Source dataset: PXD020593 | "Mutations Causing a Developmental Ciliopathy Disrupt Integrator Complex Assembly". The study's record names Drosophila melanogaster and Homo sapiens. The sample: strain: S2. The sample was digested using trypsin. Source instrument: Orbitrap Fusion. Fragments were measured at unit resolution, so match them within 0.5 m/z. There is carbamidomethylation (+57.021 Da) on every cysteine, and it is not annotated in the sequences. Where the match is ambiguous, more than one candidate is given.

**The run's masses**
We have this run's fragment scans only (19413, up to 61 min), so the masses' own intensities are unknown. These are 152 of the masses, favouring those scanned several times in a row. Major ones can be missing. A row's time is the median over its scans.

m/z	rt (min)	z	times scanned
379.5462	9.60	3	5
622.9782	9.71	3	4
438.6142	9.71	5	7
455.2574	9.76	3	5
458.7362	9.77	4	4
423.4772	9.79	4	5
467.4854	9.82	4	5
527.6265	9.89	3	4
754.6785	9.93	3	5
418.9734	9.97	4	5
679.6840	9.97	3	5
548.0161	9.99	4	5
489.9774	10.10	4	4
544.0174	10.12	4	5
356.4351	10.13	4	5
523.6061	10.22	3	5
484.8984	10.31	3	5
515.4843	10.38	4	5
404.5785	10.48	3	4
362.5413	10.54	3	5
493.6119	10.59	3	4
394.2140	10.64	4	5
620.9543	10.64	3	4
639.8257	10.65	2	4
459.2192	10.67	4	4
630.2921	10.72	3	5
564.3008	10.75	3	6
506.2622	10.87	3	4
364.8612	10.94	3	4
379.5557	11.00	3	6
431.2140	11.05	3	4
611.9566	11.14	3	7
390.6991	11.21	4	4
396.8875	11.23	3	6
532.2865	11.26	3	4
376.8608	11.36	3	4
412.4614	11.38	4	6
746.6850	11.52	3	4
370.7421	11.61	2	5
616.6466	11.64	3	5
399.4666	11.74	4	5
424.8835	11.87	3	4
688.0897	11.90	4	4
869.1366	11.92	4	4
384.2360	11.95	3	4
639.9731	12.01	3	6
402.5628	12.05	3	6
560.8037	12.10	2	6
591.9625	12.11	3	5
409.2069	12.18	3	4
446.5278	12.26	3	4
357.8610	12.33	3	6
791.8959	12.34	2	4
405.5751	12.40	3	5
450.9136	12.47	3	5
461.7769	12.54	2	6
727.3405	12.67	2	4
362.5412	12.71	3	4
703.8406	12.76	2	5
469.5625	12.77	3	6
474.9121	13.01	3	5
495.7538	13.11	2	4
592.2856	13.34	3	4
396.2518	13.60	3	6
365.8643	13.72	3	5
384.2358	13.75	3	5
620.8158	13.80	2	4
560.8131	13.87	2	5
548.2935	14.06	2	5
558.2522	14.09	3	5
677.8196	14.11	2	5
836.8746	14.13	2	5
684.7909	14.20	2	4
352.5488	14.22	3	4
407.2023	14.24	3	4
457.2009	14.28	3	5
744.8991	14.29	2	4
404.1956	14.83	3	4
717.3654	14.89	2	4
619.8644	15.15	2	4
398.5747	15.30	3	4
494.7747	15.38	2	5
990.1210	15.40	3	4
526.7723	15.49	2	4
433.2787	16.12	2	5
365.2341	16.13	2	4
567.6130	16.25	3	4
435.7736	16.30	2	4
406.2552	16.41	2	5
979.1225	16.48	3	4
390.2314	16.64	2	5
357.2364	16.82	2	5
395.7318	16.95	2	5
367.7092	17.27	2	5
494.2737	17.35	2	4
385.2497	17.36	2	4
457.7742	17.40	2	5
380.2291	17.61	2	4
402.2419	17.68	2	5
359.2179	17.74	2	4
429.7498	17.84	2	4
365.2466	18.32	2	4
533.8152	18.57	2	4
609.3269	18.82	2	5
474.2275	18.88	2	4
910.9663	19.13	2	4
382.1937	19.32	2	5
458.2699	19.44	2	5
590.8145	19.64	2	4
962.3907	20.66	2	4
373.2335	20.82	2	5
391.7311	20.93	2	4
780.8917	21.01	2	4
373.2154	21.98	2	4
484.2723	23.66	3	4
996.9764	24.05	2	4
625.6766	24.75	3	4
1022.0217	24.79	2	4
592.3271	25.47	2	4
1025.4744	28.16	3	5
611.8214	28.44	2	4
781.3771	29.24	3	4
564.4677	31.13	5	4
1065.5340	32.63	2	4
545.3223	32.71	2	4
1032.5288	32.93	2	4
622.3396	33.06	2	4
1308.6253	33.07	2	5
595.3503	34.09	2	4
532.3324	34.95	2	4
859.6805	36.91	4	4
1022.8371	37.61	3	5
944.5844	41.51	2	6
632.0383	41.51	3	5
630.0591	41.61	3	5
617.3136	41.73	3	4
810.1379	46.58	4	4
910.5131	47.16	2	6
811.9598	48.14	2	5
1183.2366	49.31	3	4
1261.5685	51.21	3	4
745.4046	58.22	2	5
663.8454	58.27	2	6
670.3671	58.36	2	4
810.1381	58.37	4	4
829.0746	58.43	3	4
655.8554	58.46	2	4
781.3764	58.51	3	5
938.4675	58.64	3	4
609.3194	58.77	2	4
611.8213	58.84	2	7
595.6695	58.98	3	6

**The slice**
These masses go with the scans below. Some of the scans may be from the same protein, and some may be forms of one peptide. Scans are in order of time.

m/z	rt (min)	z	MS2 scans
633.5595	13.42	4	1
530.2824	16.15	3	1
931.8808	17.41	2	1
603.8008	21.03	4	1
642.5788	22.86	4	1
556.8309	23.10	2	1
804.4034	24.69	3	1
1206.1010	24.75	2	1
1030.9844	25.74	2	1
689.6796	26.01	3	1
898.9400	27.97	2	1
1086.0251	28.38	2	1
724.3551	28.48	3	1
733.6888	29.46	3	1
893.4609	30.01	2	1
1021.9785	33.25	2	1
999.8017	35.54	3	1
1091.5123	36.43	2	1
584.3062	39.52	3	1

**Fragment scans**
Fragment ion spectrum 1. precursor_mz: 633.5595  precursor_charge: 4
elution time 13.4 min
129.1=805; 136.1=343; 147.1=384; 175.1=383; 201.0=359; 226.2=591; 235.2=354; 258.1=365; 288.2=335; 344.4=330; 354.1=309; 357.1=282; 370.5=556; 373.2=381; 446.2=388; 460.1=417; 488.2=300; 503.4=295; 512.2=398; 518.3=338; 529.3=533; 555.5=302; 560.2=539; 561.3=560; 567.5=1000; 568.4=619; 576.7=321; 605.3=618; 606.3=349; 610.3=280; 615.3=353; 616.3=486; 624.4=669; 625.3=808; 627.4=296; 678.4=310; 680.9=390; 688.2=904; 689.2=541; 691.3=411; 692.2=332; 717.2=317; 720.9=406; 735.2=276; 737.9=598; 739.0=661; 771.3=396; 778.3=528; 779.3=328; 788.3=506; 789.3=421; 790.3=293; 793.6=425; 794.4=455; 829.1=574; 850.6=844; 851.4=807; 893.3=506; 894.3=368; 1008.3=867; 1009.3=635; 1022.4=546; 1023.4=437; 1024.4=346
Assignments: none
Rank 1: no peptide assigned

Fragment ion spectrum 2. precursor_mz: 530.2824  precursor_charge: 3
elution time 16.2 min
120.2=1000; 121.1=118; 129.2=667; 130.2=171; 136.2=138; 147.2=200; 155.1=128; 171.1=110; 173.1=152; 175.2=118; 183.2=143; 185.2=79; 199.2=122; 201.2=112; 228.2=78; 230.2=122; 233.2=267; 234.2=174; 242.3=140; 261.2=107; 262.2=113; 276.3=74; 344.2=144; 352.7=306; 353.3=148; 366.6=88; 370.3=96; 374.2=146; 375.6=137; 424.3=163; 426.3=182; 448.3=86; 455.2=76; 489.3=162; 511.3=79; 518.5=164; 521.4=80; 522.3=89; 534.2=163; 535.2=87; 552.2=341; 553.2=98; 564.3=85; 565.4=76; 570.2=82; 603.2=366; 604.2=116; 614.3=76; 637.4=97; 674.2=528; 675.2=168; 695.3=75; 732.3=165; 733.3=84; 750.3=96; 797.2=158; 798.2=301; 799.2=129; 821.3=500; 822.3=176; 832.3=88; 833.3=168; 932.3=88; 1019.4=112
Assignments: y_1+ +K = 147.2; y_3+ +NI = 374.2; y_4+ +D = 489.3; y_5+ +N = 603.2; y_6+ +A = 674.2; y_7+ +F = 821.3; y_9+ +PT = 1019.4; y_12++ +LKQ = 695.3; b_2+ +EA = 201.2; b_5+ +LKQ = 570.2; y_1-H2O+ = 129.2; b_4-H2O+ = 424.3; b_5-H2O+ = 552.2; a_2+ = 173.1; F immonium = 120.2; b_5-H2O+ M+1 = 553.2; y_5+ M+1 = 604.2; y_6+ M+1 = 675.2; y_7+ M+1 = 822.3
Rank 1: EALKQPTFANDNIK [99%]

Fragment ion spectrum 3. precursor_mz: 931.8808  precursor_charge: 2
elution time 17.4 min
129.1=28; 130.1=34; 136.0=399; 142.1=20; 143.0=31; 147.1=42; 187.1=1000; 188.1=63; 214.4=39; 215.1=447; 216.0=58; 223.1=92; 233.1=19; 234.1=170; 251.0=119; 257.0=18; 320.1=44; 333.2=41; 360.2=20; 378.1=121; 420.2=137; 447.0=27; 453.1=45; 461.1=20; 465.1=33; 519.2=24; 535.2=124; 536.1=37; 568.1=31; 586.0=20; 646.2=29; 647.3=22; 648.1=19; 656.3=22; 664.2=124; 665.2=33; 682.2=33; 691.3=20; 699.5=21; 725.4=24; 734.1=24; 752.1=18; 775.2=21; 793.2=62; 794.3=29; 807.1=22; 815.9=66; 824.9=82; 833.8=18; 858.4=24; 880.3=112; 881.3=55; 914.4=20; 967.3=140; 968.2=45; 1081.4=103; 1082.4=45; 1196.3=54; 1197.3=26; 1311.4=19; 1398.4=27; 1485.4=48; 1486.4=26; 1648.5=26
Assignments: y_1+ +K = 147.1; y_2+ +S = 234.1; y_3+ +W = 420.2; y_4+ +D = 535.2; y_5+ +E = 664.2; y_6+ +E = 793.2; y_7+ +S = 880.3; y_8+ +S = 967.3; y_9+ +N = 1081.4; y_10+ +D = 1196.3; y_11++ +D = 656.3; y_12+ +S = 1398.4; y_13+ +S = 1485.4; y_14+ +Y = 1648.5; y_14++ = 824.9; b_2+ +TI = 215.1; b_3+ +Y = 378.1; b_4+ +S = 465.1; y_1-H2O+ = 129.1; y_1-NH3+ = 130.1; y_5-H2O+ = 646.2; y_6-H2O+ = 775.2; b_3-H2O+ = 360.2; b_4-H2O+ = 447.0; a_2+ = 187.1; Y immonium = 136.0; y_4+ M+1 = 536.1; y_5+ M+1 = 665.2; y_6+ M+1 = 794.3; y_8+ M+1 = 968.2; y_9+ M+1 = 1082.4; y_10+ M+1 = 1197.3; y_13+ M+1 = 1486.4
Rank 1: TIYSSDDNSSEEDWSK [99%]

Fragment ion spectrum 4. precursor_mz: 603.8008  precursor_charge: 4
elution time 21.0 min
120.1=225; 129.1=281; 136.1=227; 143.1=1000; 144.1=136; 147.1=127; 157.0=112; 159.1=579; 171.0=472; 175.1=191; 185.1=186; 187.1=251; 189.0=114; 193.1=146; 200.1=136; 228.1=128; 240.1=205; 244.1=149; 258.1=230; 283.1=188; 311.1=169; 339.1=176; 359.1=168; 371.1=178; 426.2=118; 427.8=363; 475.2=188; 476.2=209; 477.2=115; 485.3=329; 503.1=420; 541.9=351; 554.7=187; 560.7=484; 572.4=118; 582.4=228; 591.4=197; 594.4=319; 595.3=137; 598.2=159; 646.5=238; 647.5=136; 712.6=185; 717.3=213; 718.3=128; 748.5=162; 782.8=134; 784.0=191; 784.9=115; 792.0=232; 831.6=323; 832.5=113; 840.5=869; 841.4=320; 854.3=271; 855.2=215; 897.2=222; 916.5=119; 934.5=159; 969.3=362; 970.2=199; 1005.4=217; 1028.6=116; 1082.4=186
Assignments: y_1+ +R = 175.1; y_3+ +HY = 475.2; y_5+ +LE = 717.3; y_5++ = 359.1; y_6+ +H = 854.3; y_6++ = 427.8; y_7+ +N[Deamidated] = 969.3; y_7++ = 485.3; y_8+ +L = 1082.4; y_8++ = 541.9; y_9++ +V = 591.4; y_12++ +ADQ = 748.5; y_13++ +S = 792.0; y_14++ +P = 840.5; y_14+++ = 560.7; y_15+++ +T = 594.4; y_16++ +S = 934.5; y_18++ +ST = 1028.6; b_2+ +GI = 171.0; b_3+ +S = 258.1; y_1-H2O+ = 157.0; b_3-H2O+ = 240.1; b_4-H2O+ = 339.1; b_5-H2O+ = 426.2; a_2+ = 143.1; Y immonium = 136.1; y_5+ M+1 = 718.3; y_7+ M+1 = 970.2
Rank 1: GISVSTSTPSADQVLN[Deamidated]HLEHYR [95%]

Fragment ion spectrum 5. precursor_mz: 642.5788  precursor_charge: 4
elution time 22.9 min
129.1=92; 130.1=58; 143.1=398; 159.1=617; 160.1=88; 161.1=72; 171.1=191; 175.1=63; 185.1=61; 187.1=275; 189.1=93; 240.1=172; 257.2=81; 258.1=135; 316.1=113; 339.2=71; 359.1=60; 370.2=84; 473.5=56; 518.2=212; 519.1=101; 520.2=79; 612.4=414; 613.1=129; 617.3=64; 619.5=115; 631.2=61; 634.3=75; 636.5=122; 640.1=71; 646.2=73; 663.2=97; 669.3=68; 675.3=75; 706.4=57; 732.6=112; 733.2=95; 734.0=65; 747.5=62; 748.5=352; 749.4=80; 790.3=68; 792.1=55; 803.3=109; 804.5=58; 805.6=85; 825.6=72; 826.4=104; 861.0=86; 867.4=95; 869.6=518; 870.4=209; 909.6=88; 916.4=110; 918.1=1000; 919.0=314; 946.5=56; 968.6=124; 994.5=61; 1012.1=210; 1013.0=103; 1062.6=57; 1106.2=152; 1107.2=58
Against scan 4, this peptide measures about 155.11 Da heavier. Shared peaks include that scan's b_2+, b_3+ and y_1+. Moved by the same mass, divided by the ion's charge: scan 4's y_8++ to 619.5 (y_9++ here), y_12++ to 826.4 (y_13++ here), y_13++ to 869.6 (y_14++ here), y_14++ to 918.1 (y_15++ here), y_14+++ to 612.4 (y_15+++ here).
Assignments: y_1+ +R = 175.1; y_4+ +HYR = 631.2; y_4++ = 316.1; y_9++ = 619.5; y_12++ +DQV = 790.3; y_13++ +A = 826.4; y_14++ +S = 869.6; y_15++ +P = 918.1; y_15+++ = 612.4; y_16++ +T = 968.6; y_16+++ = 646.2; y_17++ +S = 1012.1; y_17+++ = 675.3; y_18++ +T = 1062.6; y_19++ +S = 1106.2; b_2+ +GI = 171.1; b_3+ +S = 258.1; b_3-H2O+ = 240.1; b_4-H2O+ = 339.2; a_2+ = 143.1; y_11++ or b_8+ = 733.2
Rank 1: GISVSTSTPSADQVLNHLEHYRR [99%]

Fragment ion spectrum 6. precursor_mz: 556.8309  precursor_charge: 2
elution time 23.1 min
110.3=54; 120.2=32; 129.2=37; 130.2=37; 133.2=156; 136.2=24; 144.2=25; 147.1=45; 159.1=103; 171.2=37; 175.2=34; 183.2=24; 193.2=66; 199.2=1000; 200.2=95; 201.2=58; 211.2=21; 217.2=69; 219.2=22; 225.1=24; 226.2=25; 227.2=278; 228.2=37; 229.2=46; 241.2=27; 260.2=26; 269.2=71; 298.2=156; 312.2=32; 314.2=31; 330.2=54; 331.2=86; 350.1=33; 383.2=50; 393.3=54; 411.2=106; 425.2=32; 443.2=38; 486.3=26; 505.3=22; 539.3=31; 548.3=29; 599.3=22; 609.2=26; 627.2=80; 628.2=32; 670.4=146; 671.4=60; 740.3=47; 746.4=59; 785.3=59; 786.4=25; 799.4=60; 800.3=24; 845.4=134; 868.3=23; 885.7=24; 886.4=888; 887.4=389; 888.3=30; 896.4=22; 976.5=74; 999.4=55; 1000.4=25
Assignments: y_1+ +K = 147.1; y_2+ +L = 260.2; y_3+ +A = 331.2; y_6+ +IPE = 670.4; y_7+ +E = 799.4; y_8+ +S = 886.4; y_9+ +I = 999.4; b_2+ +LI = 227.2; y_8-H2O+ = 868.3; b_4-H2O+ = 425.2; a_2+ = 199.2; y_6+ M+1 = 671.4; y_7+ M+1 = 800.3; y_8+ M+1 = 887.4; y_9+ M+1 = 1000.4
Rank 1: LISEIPEALK [99%]

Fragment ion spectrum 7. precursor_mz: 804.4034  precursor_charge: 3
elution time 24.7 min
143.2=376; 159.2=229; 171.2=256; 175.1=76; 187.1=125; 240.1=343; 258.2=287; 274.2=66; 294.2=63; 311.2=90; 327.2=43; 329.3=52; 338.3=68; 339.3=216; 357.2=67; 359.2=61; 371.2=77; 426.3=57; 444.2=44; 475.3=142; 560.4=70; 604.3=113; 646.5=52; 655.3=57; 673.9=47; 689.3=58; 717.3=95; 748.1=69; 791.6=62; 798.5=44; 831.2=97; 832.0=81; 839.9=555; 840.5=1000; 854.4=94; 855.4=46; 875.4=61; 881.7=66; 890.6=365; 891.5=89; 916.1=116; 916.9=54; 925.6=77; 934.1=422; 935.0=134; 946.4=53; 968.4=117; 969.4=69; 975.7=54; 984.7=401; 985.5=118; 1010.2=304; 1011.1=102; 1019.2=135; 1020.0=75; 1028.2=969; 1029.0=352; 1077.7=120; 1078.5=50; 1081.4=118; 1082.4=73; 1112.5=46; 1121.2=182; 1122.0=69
Compared with scan 4, this peptide measures about 0.99 Da lighter. Recurring here: that scan's y_1+, y_3+, y_5+, y_5++, y_6+, y_13++, y_16++ and y_18++.
Assignments: y_1+ +R = 175.1; y_2+ +Y = 338.3; y_3+ +H = 475.3; y_4+ +E = 604.3; y_5+ +L = 717.3; y_5++ = 359.2; y_6+ +H = 854.4; y_7+ +N = 968.4; y_8+ +L = 1081.4; y_13++ = 791.6; y_14++ +P = 839.9; y_15++ +T = 890.6; y_16++ +S = 934.1; y_17++ +T = 984.7; y_18++ +S = 1028.2; y_19++ +V = 1077.7; y_20++ +S = 1121.2; b_2+ +GI = 171.2; b_3+ +S = 258.2; b_4+ +V = 357.2; b_5+ +S = 444.2; y_18-H2O++ = 1019.2; b_3-H2O+ = 240.1; b_4-H2O+ = 339.3; b_5-H2O+ = 426.3; a_2+ = 143.2; a_4+ = 329.3; y_6+ M+1 = 855.4; y_7+ M+1 = 969.4; y_8+ M+1 = 1082.4
Rank 1: GISVSTSTPSADQVLNHLEHYR [99%]

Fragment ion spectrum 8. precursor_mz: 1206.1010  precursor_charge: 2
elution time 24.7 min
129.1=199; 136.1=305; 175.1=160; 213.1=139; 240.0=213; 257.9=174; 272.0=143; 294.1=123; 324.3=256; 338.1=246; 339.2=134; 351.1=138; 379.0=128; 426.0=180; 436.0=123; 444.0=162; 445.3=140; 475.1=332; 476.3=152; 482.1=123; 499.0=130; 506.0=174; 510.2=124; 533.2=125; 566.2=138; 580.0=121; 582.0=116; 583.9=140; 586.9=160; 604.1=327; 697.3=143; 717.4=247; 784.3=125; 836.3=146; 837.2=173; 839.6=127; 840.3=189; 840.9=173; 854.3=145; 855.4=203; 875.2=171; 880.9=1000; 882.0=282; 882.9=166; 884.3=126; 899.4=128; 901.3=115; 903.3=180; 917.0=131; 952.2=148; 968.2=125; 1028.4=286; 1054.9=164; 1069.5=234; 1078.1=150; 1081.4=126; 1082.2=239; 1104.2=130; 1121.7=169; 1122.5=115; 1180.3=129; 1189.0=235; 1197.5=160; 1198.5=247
Same neutral mass as scan 7, at another charge and at about the same time. Recurring here: scan 7's y_1+, y_2+, y_3+, y_4+, y_5+, y_6+, y_7+ and y_8+.
Assignments: y_1+ +R = 175.1; y_2+ +Y = 338.1; y_3+ +H = 475.1; y_4+ +E = 604.1; y_5+ +L = 717.4; y_6+ +H = 854.3; y_7+ +N = 968.2; y_8+ +L = 1081.4; y_9+ +V = 1180.3; b_3+ +GIS = 257.9; b_5+ +VS = 444.0; y_6-H2O+ = 836.3; y_6-NH3+ = 837.2; b_3-H2O+ = 240.0; b_5-H2O+ = 426.0; b_10-H2O+ = 899.4; Y immonium = 136.1
Rank 1: GISVSTSTPSADQVLNHLEHYR [99%]

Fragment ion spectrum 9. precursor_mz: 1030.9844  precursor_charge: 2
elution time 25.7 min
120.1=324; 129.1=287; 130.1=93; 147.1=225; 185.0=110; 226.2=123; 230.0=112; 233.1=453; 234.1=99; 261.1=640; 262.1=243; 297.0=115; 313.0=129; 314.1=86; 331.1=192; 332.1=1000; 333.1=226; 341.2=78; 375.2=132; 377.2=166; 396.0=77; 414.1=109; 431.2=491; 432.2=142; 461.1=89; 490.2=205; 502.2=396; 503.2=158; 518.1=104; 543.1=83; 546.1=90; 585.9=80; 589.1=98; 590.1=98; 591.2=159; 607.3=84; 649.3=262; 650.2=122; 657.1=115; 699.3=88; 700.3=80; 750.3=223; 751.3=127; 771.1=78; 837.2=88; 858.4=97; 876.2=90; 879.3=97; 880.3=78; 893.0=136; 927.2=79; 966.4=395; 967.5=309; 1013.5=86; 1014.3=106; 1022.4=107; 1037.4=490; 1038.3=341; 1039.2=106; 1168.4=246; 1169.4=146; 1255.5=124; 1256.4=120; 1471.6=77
Assignments: y_1+ +K = 147.1; y_3+ +AN = 332.1; y_4+ +V = 431.2; y_5+ +A = 502.2; y_6+ +F = 649.3; y_7+ +T = 750.3; y_8+ +E = 879.3; y_9+ +S = 966.4; y_10+ +A = 1037.4; y_11+ +M = 1168.4; y_12+ +S = 1255.5; b_3+ +LFN = 375.2; b_4+ +D = 490.2; b_5+ +T = 591.2; y_4-NH3+ = 414.1; b_8-NH3+ = 876.2; a_2+ = 233.1; y_2+ or b_2+ = 261.1; F immonium = 120.1; y_4+ M+1 = 432.2; y_5+ M+1 = 503.2; y_6+ M+1 = 650.2; y_7+ M+1 = 751.3; y_9+ M+1 = 967.5; y_10+ M+1 = 1038.3; y_11+ M+1 = 1169.4; y_12+ M+1 = 1256.4
Rank 1: LFNDTTNSMASETFAVANK [99%]

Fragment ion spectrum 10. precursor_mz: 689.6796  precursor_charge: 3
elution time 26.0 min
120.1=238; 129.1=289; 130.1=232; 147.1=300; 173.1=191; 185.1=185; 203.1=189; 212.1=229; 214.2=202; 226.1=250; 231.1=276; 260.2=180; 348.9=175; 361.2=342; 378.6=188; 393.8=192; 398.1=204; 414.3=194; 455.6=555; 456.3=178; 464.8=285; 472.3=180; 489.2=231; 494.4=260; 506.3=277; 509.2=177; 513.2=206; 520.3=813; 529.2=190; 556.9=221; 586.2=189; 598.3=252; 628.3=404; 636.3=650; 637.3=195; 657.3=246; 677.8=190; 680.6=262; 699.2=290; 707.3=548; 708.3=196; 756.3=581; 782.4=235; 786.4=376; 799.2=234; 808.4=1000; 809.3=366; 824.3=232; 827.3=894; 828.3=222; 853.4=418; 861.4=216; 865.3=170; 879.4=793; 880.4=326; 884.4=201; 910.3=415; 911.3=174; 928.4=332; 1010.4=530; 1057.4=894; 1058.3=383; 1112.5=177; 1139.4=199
Assignments: y_1+ +K = 147.1; y_2+ +L = 260.2; y_3+ +T = 361.2; y_4+ +Q = 489.2; y_5+ +F = 636.3; y_6+ +A = 707.3; y_7+ +T = 808.4; y_8+ +A = 879.4; y_9+ +M = 1010.4; y_10+ +E = 1139.4; b_4+ = 513.2; b_5+ +D = 628.3; b_6+ +A = 699.2; b_7+ +G = 756.3; b_7++ = 378.6; b_8+ +A = 827.3; b_8++ = 414.3; b_9+ +T = 928.4; b_9++ = 464.8; b_10+ +E = 1057.4; b_10++ = 529.2; b_13++ +MAT = 680.6; y_8-H2O+ = 861.4; b_9-H2O+ = 910.3; b_9-H2O++ = 455.6; b_10-H2O++ = 520.3; F immonium = 120.1; y_5+ M+1 = 637.3; y_6+ M+1 = 708.3; y_7+ M+1 = 809.3; b_8+ M+1 = 828.3; y_8+ M+1 = 880.4; b_9-H2O+ M+1 = 911.3; b_10+ M+1 = 1058.3
Rank 1: NRLEDAGATEMATAFQTLK [99%]

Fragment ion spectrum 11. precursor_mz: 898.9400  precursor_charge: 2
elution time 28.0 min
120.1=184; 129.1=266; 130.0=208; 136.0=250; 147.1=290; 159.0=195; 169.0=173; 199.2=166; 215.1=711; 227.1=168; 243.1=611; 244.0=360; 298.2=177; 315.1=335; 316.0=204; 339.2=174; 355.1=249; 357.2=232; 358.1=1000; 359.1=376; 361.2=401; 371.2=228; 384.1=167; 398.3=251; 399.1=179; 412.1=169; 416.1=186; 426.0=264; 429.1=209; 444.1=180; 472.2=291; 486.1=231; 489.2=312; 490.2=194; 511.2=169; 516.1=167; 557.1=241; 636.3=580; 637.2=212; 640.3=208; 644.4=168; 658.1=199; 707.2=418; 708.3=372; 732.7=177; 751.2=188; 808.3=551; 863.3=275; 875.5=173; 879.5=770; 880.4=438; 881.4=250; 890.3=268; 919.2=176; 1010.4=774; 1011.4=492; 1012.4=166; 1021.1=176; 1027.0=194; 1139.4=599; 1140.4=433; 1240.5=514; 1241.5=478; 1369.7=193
Compared with scan 10, the neutral mass is about 270.15 Da lighter. The peaks in common include that scan's y_3+, y_4+, y_5+, y_6+, y_7+, y_8+, y_9+ and y_10+. Moved by the same mass: scan 10's b_4+ to 243.1 (b_2+ here), b_5+ to 358.1 (b_3+ here), b_6+ to 429.1 (b_4+ here), b_7+ to 486.1 (b_5+ here), b_8+ to 557.1 (b_6+ here).
Assignments: y_1+ +K = 147.1; y_3+ +TL = 361.2; y_4+ +Q = 489.2; y_5+ +F = 636.3; y_6+ +A = 707.2; y_7+ +T = 808.3; y_8+ +A = 879.5; y_9+ +M = 1010.4; y_10+ +E = 1139.4; y_11+ +T = 1240.5; b_2+ +LE = 243.1; b_3+ +D = 358.1; b_4+ +A = 429.1; b_5+ +G = 486.1; b_6+ +A = 557.1; b_7+ +T = 658.1; y_1-H2O+ = 129.1; y_4-NH3+ = 472.2; b_7-H2O+ = 640.3; a_2+ = 215.1; F immonium = 120.1; y_5+ M+1 = 637.2; y_8+ M+1 = 880.4; y_9+ M+1 = 1011.4; y_10+ M+1 = 1140.4; y_11+ M+1 = 1241.5
Rank 1: LEDAGATEMATAFQTLK [99%]

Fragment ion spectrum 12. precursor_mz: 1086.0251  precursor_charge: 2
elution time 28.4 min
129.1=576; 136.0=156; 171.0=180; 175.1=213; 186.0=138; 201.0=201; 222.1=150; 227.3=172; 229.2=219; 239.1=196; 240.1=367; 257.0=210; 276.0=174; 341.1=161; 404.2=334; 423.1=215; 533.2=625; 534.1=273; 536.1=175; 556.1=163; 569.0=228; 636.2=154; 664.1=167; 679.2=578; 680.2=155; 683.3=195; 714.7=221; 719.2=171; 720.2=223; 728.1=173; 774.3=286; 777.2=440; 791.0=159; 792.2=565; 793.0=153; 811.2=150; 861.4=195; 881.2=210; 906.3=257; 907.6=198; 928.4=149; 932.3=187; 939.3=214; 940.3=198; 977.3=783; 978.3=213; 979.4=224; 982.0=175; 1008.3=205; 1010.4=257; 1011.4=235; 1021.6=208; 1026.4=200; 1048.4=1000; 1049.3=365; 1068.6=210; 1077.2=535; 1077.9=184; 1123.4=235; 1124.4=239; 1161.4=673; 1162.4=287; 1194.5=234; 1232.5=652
Assignments: y_1+ +R = 175.1; y_5+ = 533.2; y_7+ +ED = 777.2; y_8+ +E = 906.3; y_9+ +A = 977.3; y_10+ +A = 1048.4; y_11+ +L = 1161.4; y_12+ +A = 1232.5; b_2+ +KQ = 257.0; b_3+ +F = 404.2; b_5+ +CD = 679.2; b_6+ +L = 792.2; b_7+ +F = 939.3; b_8+ +A = 1010.4; b_9+ +L = 1123.4; b_10+ +A = 1194.5; b_2-H2O+ = 239.1; b_2-NH3+ = 240.1; b_6-H2O+ = 774.3; a_2+ = 229.2; a_4+ = 536.1; prec-H2O++ = 1077.2; y_5+ M+1 = 534.1; b_5+ M+1 = 680.2; b_6+ M+1 = 793.0; y_9+ M+1 = 978.3; y_10+ M+1 = 1049.3; y_11+ M+1 = 1162.4
Rank 1: KQFCDLFALAAEEDTTVGR [99%]

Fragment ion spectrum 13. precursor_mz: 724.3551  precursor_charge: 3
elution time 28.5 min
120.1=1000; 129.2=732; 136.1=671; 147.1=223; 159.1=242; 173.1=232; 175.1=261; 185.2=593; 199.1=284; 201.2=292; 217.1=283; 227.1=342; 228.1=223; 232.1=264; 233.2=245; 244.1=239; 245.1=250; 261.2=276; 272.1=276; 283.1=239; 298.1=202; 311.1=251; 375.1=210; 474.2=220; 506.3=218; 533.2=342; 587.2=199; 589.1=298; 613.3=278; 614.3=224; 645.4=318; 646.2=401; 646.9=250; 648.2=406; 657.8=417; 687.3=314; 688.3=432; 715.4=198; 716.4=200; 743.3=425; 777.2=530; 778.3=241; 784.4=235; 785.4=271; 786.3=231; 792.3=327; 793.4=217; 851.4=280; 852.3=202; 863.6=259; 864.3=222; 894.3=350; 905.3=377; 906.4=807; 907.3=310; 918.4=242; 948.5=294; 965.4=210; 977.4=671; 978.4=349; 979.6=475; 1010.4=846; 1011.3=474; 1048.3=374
Same neutral mass as scan 12, at another charge and at about the same time. The peaks in common include scan 12's b_6+, b_8+, y_1+, y_5+, y_7+, y_8+, y_9+ and y_10+.
Assignments: y_1+ +R = 175.1; y_2+ +G = 232.1; y_5+ +TTV = 533.2; y_6+ +D = 648.2; y_7+ +E = 777.2; y_8+ +E = 906.4; y_9+ +A = 977.4; y_10+ +A = 1048.3; b_2++ +KQ = 129.2; b_6+ = 792.3; b_8+ +FA = 1010.4; F immonium = 120.1; y_7+ M+1 = 778.3; b_6+ M+1 = 793.4; y_8+ M+1 = 907.3; y_9+ M+1 = 978.4; b_8+ M+1 = 1011.3
Rank 1: KQFCDLFALAAEEDTTVGR [99%]

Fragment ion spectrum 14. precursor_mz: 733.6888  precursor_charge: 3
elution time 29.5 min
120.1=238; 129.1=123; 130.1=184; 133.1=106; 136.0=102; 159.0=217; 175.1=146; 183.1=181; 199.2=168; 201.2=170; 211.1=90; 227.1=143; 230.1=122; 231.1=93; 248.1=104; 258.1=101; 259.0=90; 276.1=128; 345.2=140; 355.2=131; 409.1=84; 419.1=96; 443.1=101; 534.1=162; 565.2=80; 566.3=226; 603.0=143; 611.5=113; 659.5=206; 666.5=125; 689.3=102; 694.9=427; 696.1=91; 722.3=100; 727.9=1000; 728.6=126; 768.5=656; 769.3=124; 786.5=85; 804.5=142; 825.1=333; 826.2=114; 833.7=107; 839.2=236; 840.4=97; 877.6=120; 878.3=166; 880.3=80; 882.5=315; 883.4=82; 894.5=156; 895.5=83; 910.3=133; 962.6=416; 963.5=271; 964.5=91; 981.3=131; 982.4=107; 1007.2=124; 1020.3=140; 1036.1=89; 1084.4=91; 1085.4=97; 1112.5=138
Assignments: y_1+ +R = 175.1; y_7+ = 804.5; y_9+++ +EE = 355.2; y_11++ +AA = 603.0; y_12++ +L = 659.5; y_13++ +A = 694.9; y_14++ +F = 768.5; y_15++ +L = 825.1; y_17++ +CD = 962.6; y_18++ +F = 1036.1; b_2+ +QF = 276.1; b_9++ = 534.1; y_7-H2O+ = 786.5; b_7+ or y_16++ = 882.5; prec-H2O+++ = 727.9; F immonium = 120.1
Rank 1: QFCDLFALAAEEDTTVGRR [99%]

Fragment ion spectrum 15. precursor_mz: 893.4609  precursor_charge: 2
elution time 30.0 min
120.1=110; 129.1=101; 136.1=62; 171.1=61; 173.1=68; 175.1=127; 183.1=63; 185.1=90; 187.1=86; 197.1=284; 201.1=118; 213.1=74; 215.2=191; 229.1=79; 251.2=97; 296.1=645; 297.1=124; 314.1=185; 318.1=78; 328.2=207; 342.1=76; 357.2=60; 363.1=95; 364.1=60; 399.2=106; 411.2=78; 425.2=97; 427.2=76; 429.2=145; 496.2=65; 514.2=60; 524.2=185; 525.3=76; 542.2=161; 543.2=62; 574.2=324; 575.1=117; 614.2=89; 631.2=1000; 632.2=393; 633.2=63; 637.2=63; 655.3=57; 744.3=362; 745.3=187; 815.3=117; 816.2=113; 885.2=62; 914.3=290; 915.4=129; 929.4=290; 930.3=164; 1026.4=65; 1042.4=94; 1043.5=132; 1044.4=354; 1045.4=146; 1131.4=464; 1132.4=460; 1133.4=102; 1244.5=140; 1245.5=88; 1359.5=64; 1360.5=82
Assignments: y_1+ +R = 175.1; y_3+ +GM = 363.1; y_5+ +PN = 574.2; y_6+ +G = 631.2; y_7+ +L = 744.3; y_8+ +A = 815.3; y_9+ +N = 929.4; y_10+ +D = 1044.4; y_11+ +S = 1131.4; y_12+ +L = 1244.5; y_13+ +D = 1359.5; b_2+ +LT = 215.2; b_3+ +V = 314.1; b_4+ +L = 427.2; b_5+ +D = 542.2; b_6+ +L = 655.3; b_10+ = 1042.4; y_10-H2O+ = 1026.4; b_2-H2O+ = 197.1; b_3-H2O+ = 296.1; b_5-H2O+ = 524.2; b_6-H2O+ = 637.2; a_2+ = 187.1; a_4+ = 399.2; a_5+ = 514.2; b_5-H2O+ M+1 = 525.3; b_5+ M+1 = 543.2; y_5+ M+1 = 575.1; y_6+ M+1 = 632.2; y_7+ M+1 = 745.3; y_9+ M+1 = 930.3; y_10+ M+1 = 1045.4; y_12+ M+1 = 1245.5
Rank 1: LTVLDLSDNALGPNGMR [99%]

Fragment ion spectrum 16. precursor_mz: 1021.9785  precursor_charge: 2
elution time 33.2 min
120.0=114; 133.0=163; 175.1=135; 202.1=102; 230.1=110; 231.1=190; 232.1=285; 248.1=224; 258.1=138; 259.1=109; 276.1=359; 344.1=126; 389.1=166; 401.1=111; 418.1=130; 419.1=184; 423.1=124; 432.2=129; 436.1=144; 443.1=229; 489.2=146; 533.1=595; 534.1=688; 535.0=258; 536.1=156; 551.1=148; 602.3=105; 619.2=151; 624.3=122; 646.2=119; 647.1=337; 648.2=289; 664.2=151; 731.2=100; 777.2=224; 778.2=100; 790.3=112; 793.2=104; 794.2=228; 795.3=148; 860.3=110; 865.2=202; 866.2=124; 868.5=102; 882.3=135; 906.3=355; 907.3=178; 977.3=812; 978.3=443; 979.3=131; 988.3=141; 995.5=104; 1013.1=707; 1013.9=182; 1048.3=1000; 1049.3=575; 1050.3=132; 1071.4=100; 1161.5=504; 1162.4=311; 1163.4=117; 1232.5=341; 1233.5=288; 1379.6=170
Relative to scan 12, this peptide measures about 128.09 Da lighter. Recurring here: that scan's y_1+, y_5+, y_7+, y_8+, y_9+, y_10+, y_11+ and y_12+. Moved by the same mass: scan 12's b_3+ to 276.1 (b_2+ here), b_5+ to 551.1 (b_4+ here), b_6+ to 664.2 (b_5+ here), b_8+ to 882.3 (b_7+ here), b_9+ to 995.5 (b_8+ here).
Assignments: y_1+ +R = 175.1; y_2+ +G = 232.1; y_4+ +TV = 432.2; y_5+ +T = 533.1; y_6+ +D = 648.2; y_7+ +E = 777.2; y_8+ +E = 906.3; y_9+ +A = 977.3; y_9++ = 489.2; y_10+ +A = 1048.3; y_11+ +L = 1161.5; y_12+ +A = 1232.5; y_13+ +F = 1379.6; b_2+ +QF = 276.1; b_3+ +C = 436.1; b_4+ +D = 551.1; b_5+ +L = 664.2; b_7+ +FA = 882.3; b_8+ +L = 995.5; b_3-NH3+ = 419.1; b_4-NH3+ = 534.1; b_5-H2O+ = 646.2; b_5-NH3+ = 647.1; b_6-H2O+ = 793.2; b_6-NH3+ = 794.2; b_7-NH3+ = 865.2; a_2+ = 248.1; prec-H2O++ = 1013.1; F immonium = 120.0; b_4-NH3+ M+1 = 535.0; y_7+ M+1 = 778.2; b_6-NH3+ M+1 = 795.3; b_7-NH3+ M+1 = 866.2; y_8+ M+1 = 907.3; y_9+ M+1 = 978.3; y_10+ M+1 = 1049.3; y_11+ M+1 = 1162.4; y_12+ M+1 = 1233.5
Rank 1: QFCDLFALAAEEDTTVGR [99%]

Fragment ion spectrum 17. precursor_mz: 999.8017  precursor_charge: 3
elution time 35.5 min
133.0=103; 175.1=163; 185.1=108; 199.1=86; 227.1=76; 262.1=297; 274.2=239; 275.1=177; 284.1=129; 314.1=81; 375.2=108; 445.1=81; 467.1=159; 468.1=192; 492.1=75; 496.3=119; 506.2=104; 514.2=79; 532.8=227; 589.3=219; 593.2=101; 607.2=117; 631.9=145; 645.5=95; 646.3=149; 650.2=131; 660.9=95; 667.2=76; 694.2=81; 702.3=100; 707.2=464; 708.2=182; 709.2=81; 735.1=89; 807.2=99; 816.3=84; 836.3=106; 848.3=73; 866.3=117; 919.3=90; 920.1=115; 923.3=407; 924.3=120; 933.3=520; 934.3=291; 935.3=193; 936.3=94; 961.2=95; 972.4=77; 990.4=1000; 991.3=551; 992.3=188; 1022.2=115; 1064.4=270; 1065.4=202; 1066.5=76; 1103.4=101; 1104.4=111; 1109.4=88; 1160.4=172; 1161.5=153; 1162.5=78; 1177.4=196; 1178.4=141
Assignments: y_1+ +R = 175.1; y_2+ +S = 262.1; y_3+ +L = 375.2; y_4+ +M = 506.2; y_5+ +S = 593.2; y_6+ +G = 650.2; y_7+ +G = 707.2; y_8+ +E = 836.3; y_9+ +P = 933.3; y_9++ = 467.1; y_10+ +G = 990.4; y_11+ +L = 1103.4; y_12+ +G = 1160.4; y_13++ +C = 660.9; b_2+ +SP = 185.1; b_3+ +V = 284.1; b_5+ +CY = 607.2; b_6+ +S = 694.2; b_7+ +L = 807.2; b_9+ +QE = 1064.4; b_10+ +L = 1177.4; b_15++ = 919.3; y_10-H2O+ = 972.4; y_7+ M+1 = 708.2; y_9+ M+1 = 934.3; y_10+ M+1 = 991.3; b_9+ M+1 = 1065.4; y_12+ M+1 = 1161.5; b_10+ M+1 = 1178.4
Rank 1: SPVCYSLQELLLCNCGLGPEGGSMLSR [99%]

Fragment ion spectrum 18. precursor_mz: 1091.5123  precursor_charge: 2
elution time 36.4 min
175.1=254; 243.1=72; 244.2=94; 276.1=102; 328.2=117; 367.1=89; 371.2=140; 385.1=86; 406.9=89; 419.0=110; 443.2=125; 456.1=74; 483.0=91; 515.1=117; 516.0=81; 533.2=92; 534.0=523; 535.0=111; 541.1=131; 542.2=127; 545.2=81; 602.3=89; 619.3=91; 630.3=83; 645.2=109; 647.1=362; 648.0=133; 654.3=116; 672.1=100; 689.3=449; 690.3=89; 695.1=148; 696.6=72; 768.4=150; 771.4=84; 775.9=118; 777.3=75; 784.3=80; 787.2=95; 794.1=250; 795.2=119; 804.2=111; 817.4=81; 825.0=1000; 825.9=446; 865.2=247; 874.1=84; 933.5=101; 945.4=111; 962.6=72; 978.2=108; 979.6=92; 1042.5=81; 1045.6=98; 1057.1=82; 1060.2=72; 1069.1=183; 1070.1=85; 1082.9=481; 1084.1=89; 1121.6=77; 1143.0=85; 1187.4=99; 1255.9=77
Compared with scan 14, this peptide measures about 17.03 Da lighter. Shared peaks include that scan's y_1+, y_7+, y_14++, y_15++ and y_17++.
Assignments: y_1+ +R = 175.1; y_6+ = 689.3; y_7+ +D = 804.2; y_8+ +E = 933.5; y_14++ = 768.4; y_15++ +L = 825.0; y_17++ +CD = 962.6; b_3+ +[Gln->pyro-Glu]-QFC = 419.0; b_4+ +D = 534.0; b_5+ +L = 647.1; b_6+ +F = 794.1; b_7+ +A = 865.2; b_8+ +L = 978.2; y_7-NH3+ = 787.2; b_6-NH3+ = 777.3; prec-H2O++ = 1082.9; b_4+ M+1 = 535.0; b_5+ M+1 = 648.0; y_6+ M+1 = 690.3; b_6+ M+1 = 795.2
Rank 1: [Gln->pyro-Glu]-QFCDLFALAAEEDTTVGRR [99%]

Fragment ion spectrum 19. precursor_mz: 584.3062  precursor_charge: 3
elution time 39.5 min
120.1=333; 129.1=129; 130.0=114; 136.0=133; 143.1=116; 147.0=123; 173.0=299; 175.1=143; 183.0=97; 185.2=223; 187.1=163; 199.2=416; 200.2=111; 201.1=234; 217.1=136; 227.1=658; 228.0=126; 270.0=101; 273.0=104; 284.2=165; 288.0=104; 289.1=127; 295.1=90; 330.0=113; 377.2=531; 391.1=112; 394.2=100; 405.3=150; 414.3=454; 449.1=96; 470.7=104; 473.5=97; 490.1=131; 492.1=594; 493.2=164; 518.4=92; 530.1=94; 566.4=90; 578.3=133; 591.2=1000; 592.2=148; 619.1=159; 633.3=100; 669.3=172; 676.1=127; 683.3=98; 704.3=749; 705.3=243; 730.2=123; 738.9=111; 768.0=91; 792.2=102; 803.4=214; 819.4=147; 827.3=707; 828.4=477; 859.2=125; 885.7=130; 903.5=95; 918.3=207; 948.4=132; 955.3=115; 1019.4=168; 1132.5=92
Assignments: y_1+ +R = 175.1; y_3+ +AM = 377.2; y_4+ +D = 492.1; y_5+ +V = 591.2; y_6+ +L = 704.3; y_7+ +V = 803.4; y_8+ +D = 918.3; y_9+ +T = 1019.4; y_10+ +L = 1132.5; b_2+ +AE = 201.1; b_4+ +FT = 449.1; b_6+ +GL = 619.1; b_9+ +LTD = 948.4; y_2-H2O+ = 288.0; y_2-NH3+ = 289.1; b_2-H2O+ = 183.0; b_3-H2O+ = 330.0; a_2+ = 173.0; prec-H2O+++ = 578.3; F immonium = 120.1; y_4+ M+1 = 493.2; y_5+ M+1 = 592.2; y_6+ M+1 = 705.3
Rank 1: AEFTGLLTDVLVDAMR [99%]

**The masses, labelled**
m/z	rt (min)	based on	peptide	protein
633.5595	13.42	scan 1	unknown	-
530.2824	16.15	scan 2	EALKQPTFANDNIK	RanGAP
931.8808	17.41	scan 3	TIYSSDDNSSEEDWSK	IntS3
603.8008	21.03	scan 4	GISVSTSTPSADQVLN[Deamidated]HLEHYR	IntS3
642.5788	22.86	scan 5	GISVSTSTPSADQVLNHLEHYRR	IntS3
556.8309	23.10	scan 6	LISEIPEALK	RanGAP
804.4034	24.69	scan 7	GISVSTSTPSADQVLNHLEHYR	IntS3
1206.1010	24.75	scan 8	GISVSTSTPSADQVLNHLEHYR	IntS3
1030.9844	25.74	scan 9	LFNDTTNSMASETFAVANK	RanGAP
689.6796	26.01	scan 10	NRLEDAGATEMATAFQTLK	RanGAP
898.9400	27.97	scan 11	LEDAGATEMATAFQTLK	RanGAP
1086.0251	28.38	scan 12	KQFCDLFALAAEEDTTVGR	IntS3
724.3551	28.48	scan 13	KQFCDLFALAAEEDTTVGR	IntS3
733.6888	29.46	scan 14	QFCDLFALAAEEDTTVGRR	IntS3
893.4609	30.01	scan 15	LTVLDLSDNALGPNGMR	RanGAP
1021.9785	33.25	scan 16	QFCDLFALAAEEDTTVGR	IntS3
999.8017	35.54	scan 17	SPVCYSLQELLLCNCGLGPEGGSMLSR	RanGAP
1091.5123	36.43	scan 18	[Gln->pyro-Glu]-QFCDLFALAAEEDTTVGRR	IntS3
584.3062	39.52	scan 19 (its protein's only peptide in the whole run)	AEFTGLLTDVLVDAMR	Git (rests on one peptide)

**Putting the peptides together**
- Scans 2, 6, 9, 10, 11, 15 and 17: 7 peptides of Ran GTPase-activating protein (RanGAP, Q9VIW3). These scans cover residues 88-97, 110-126, 134-160, 186-204, 429-447 and 571-584 of its 596 residues.
- Scans 3, 4, 5, 7, 8, 12, 13, 14, 16 and 18: 6 peptides of Integrator complex subunit 3 (IntS3, Q7PLS8). These scans cover residues 930-952, 985-1004 and 1035-1050 of its 1068 residues.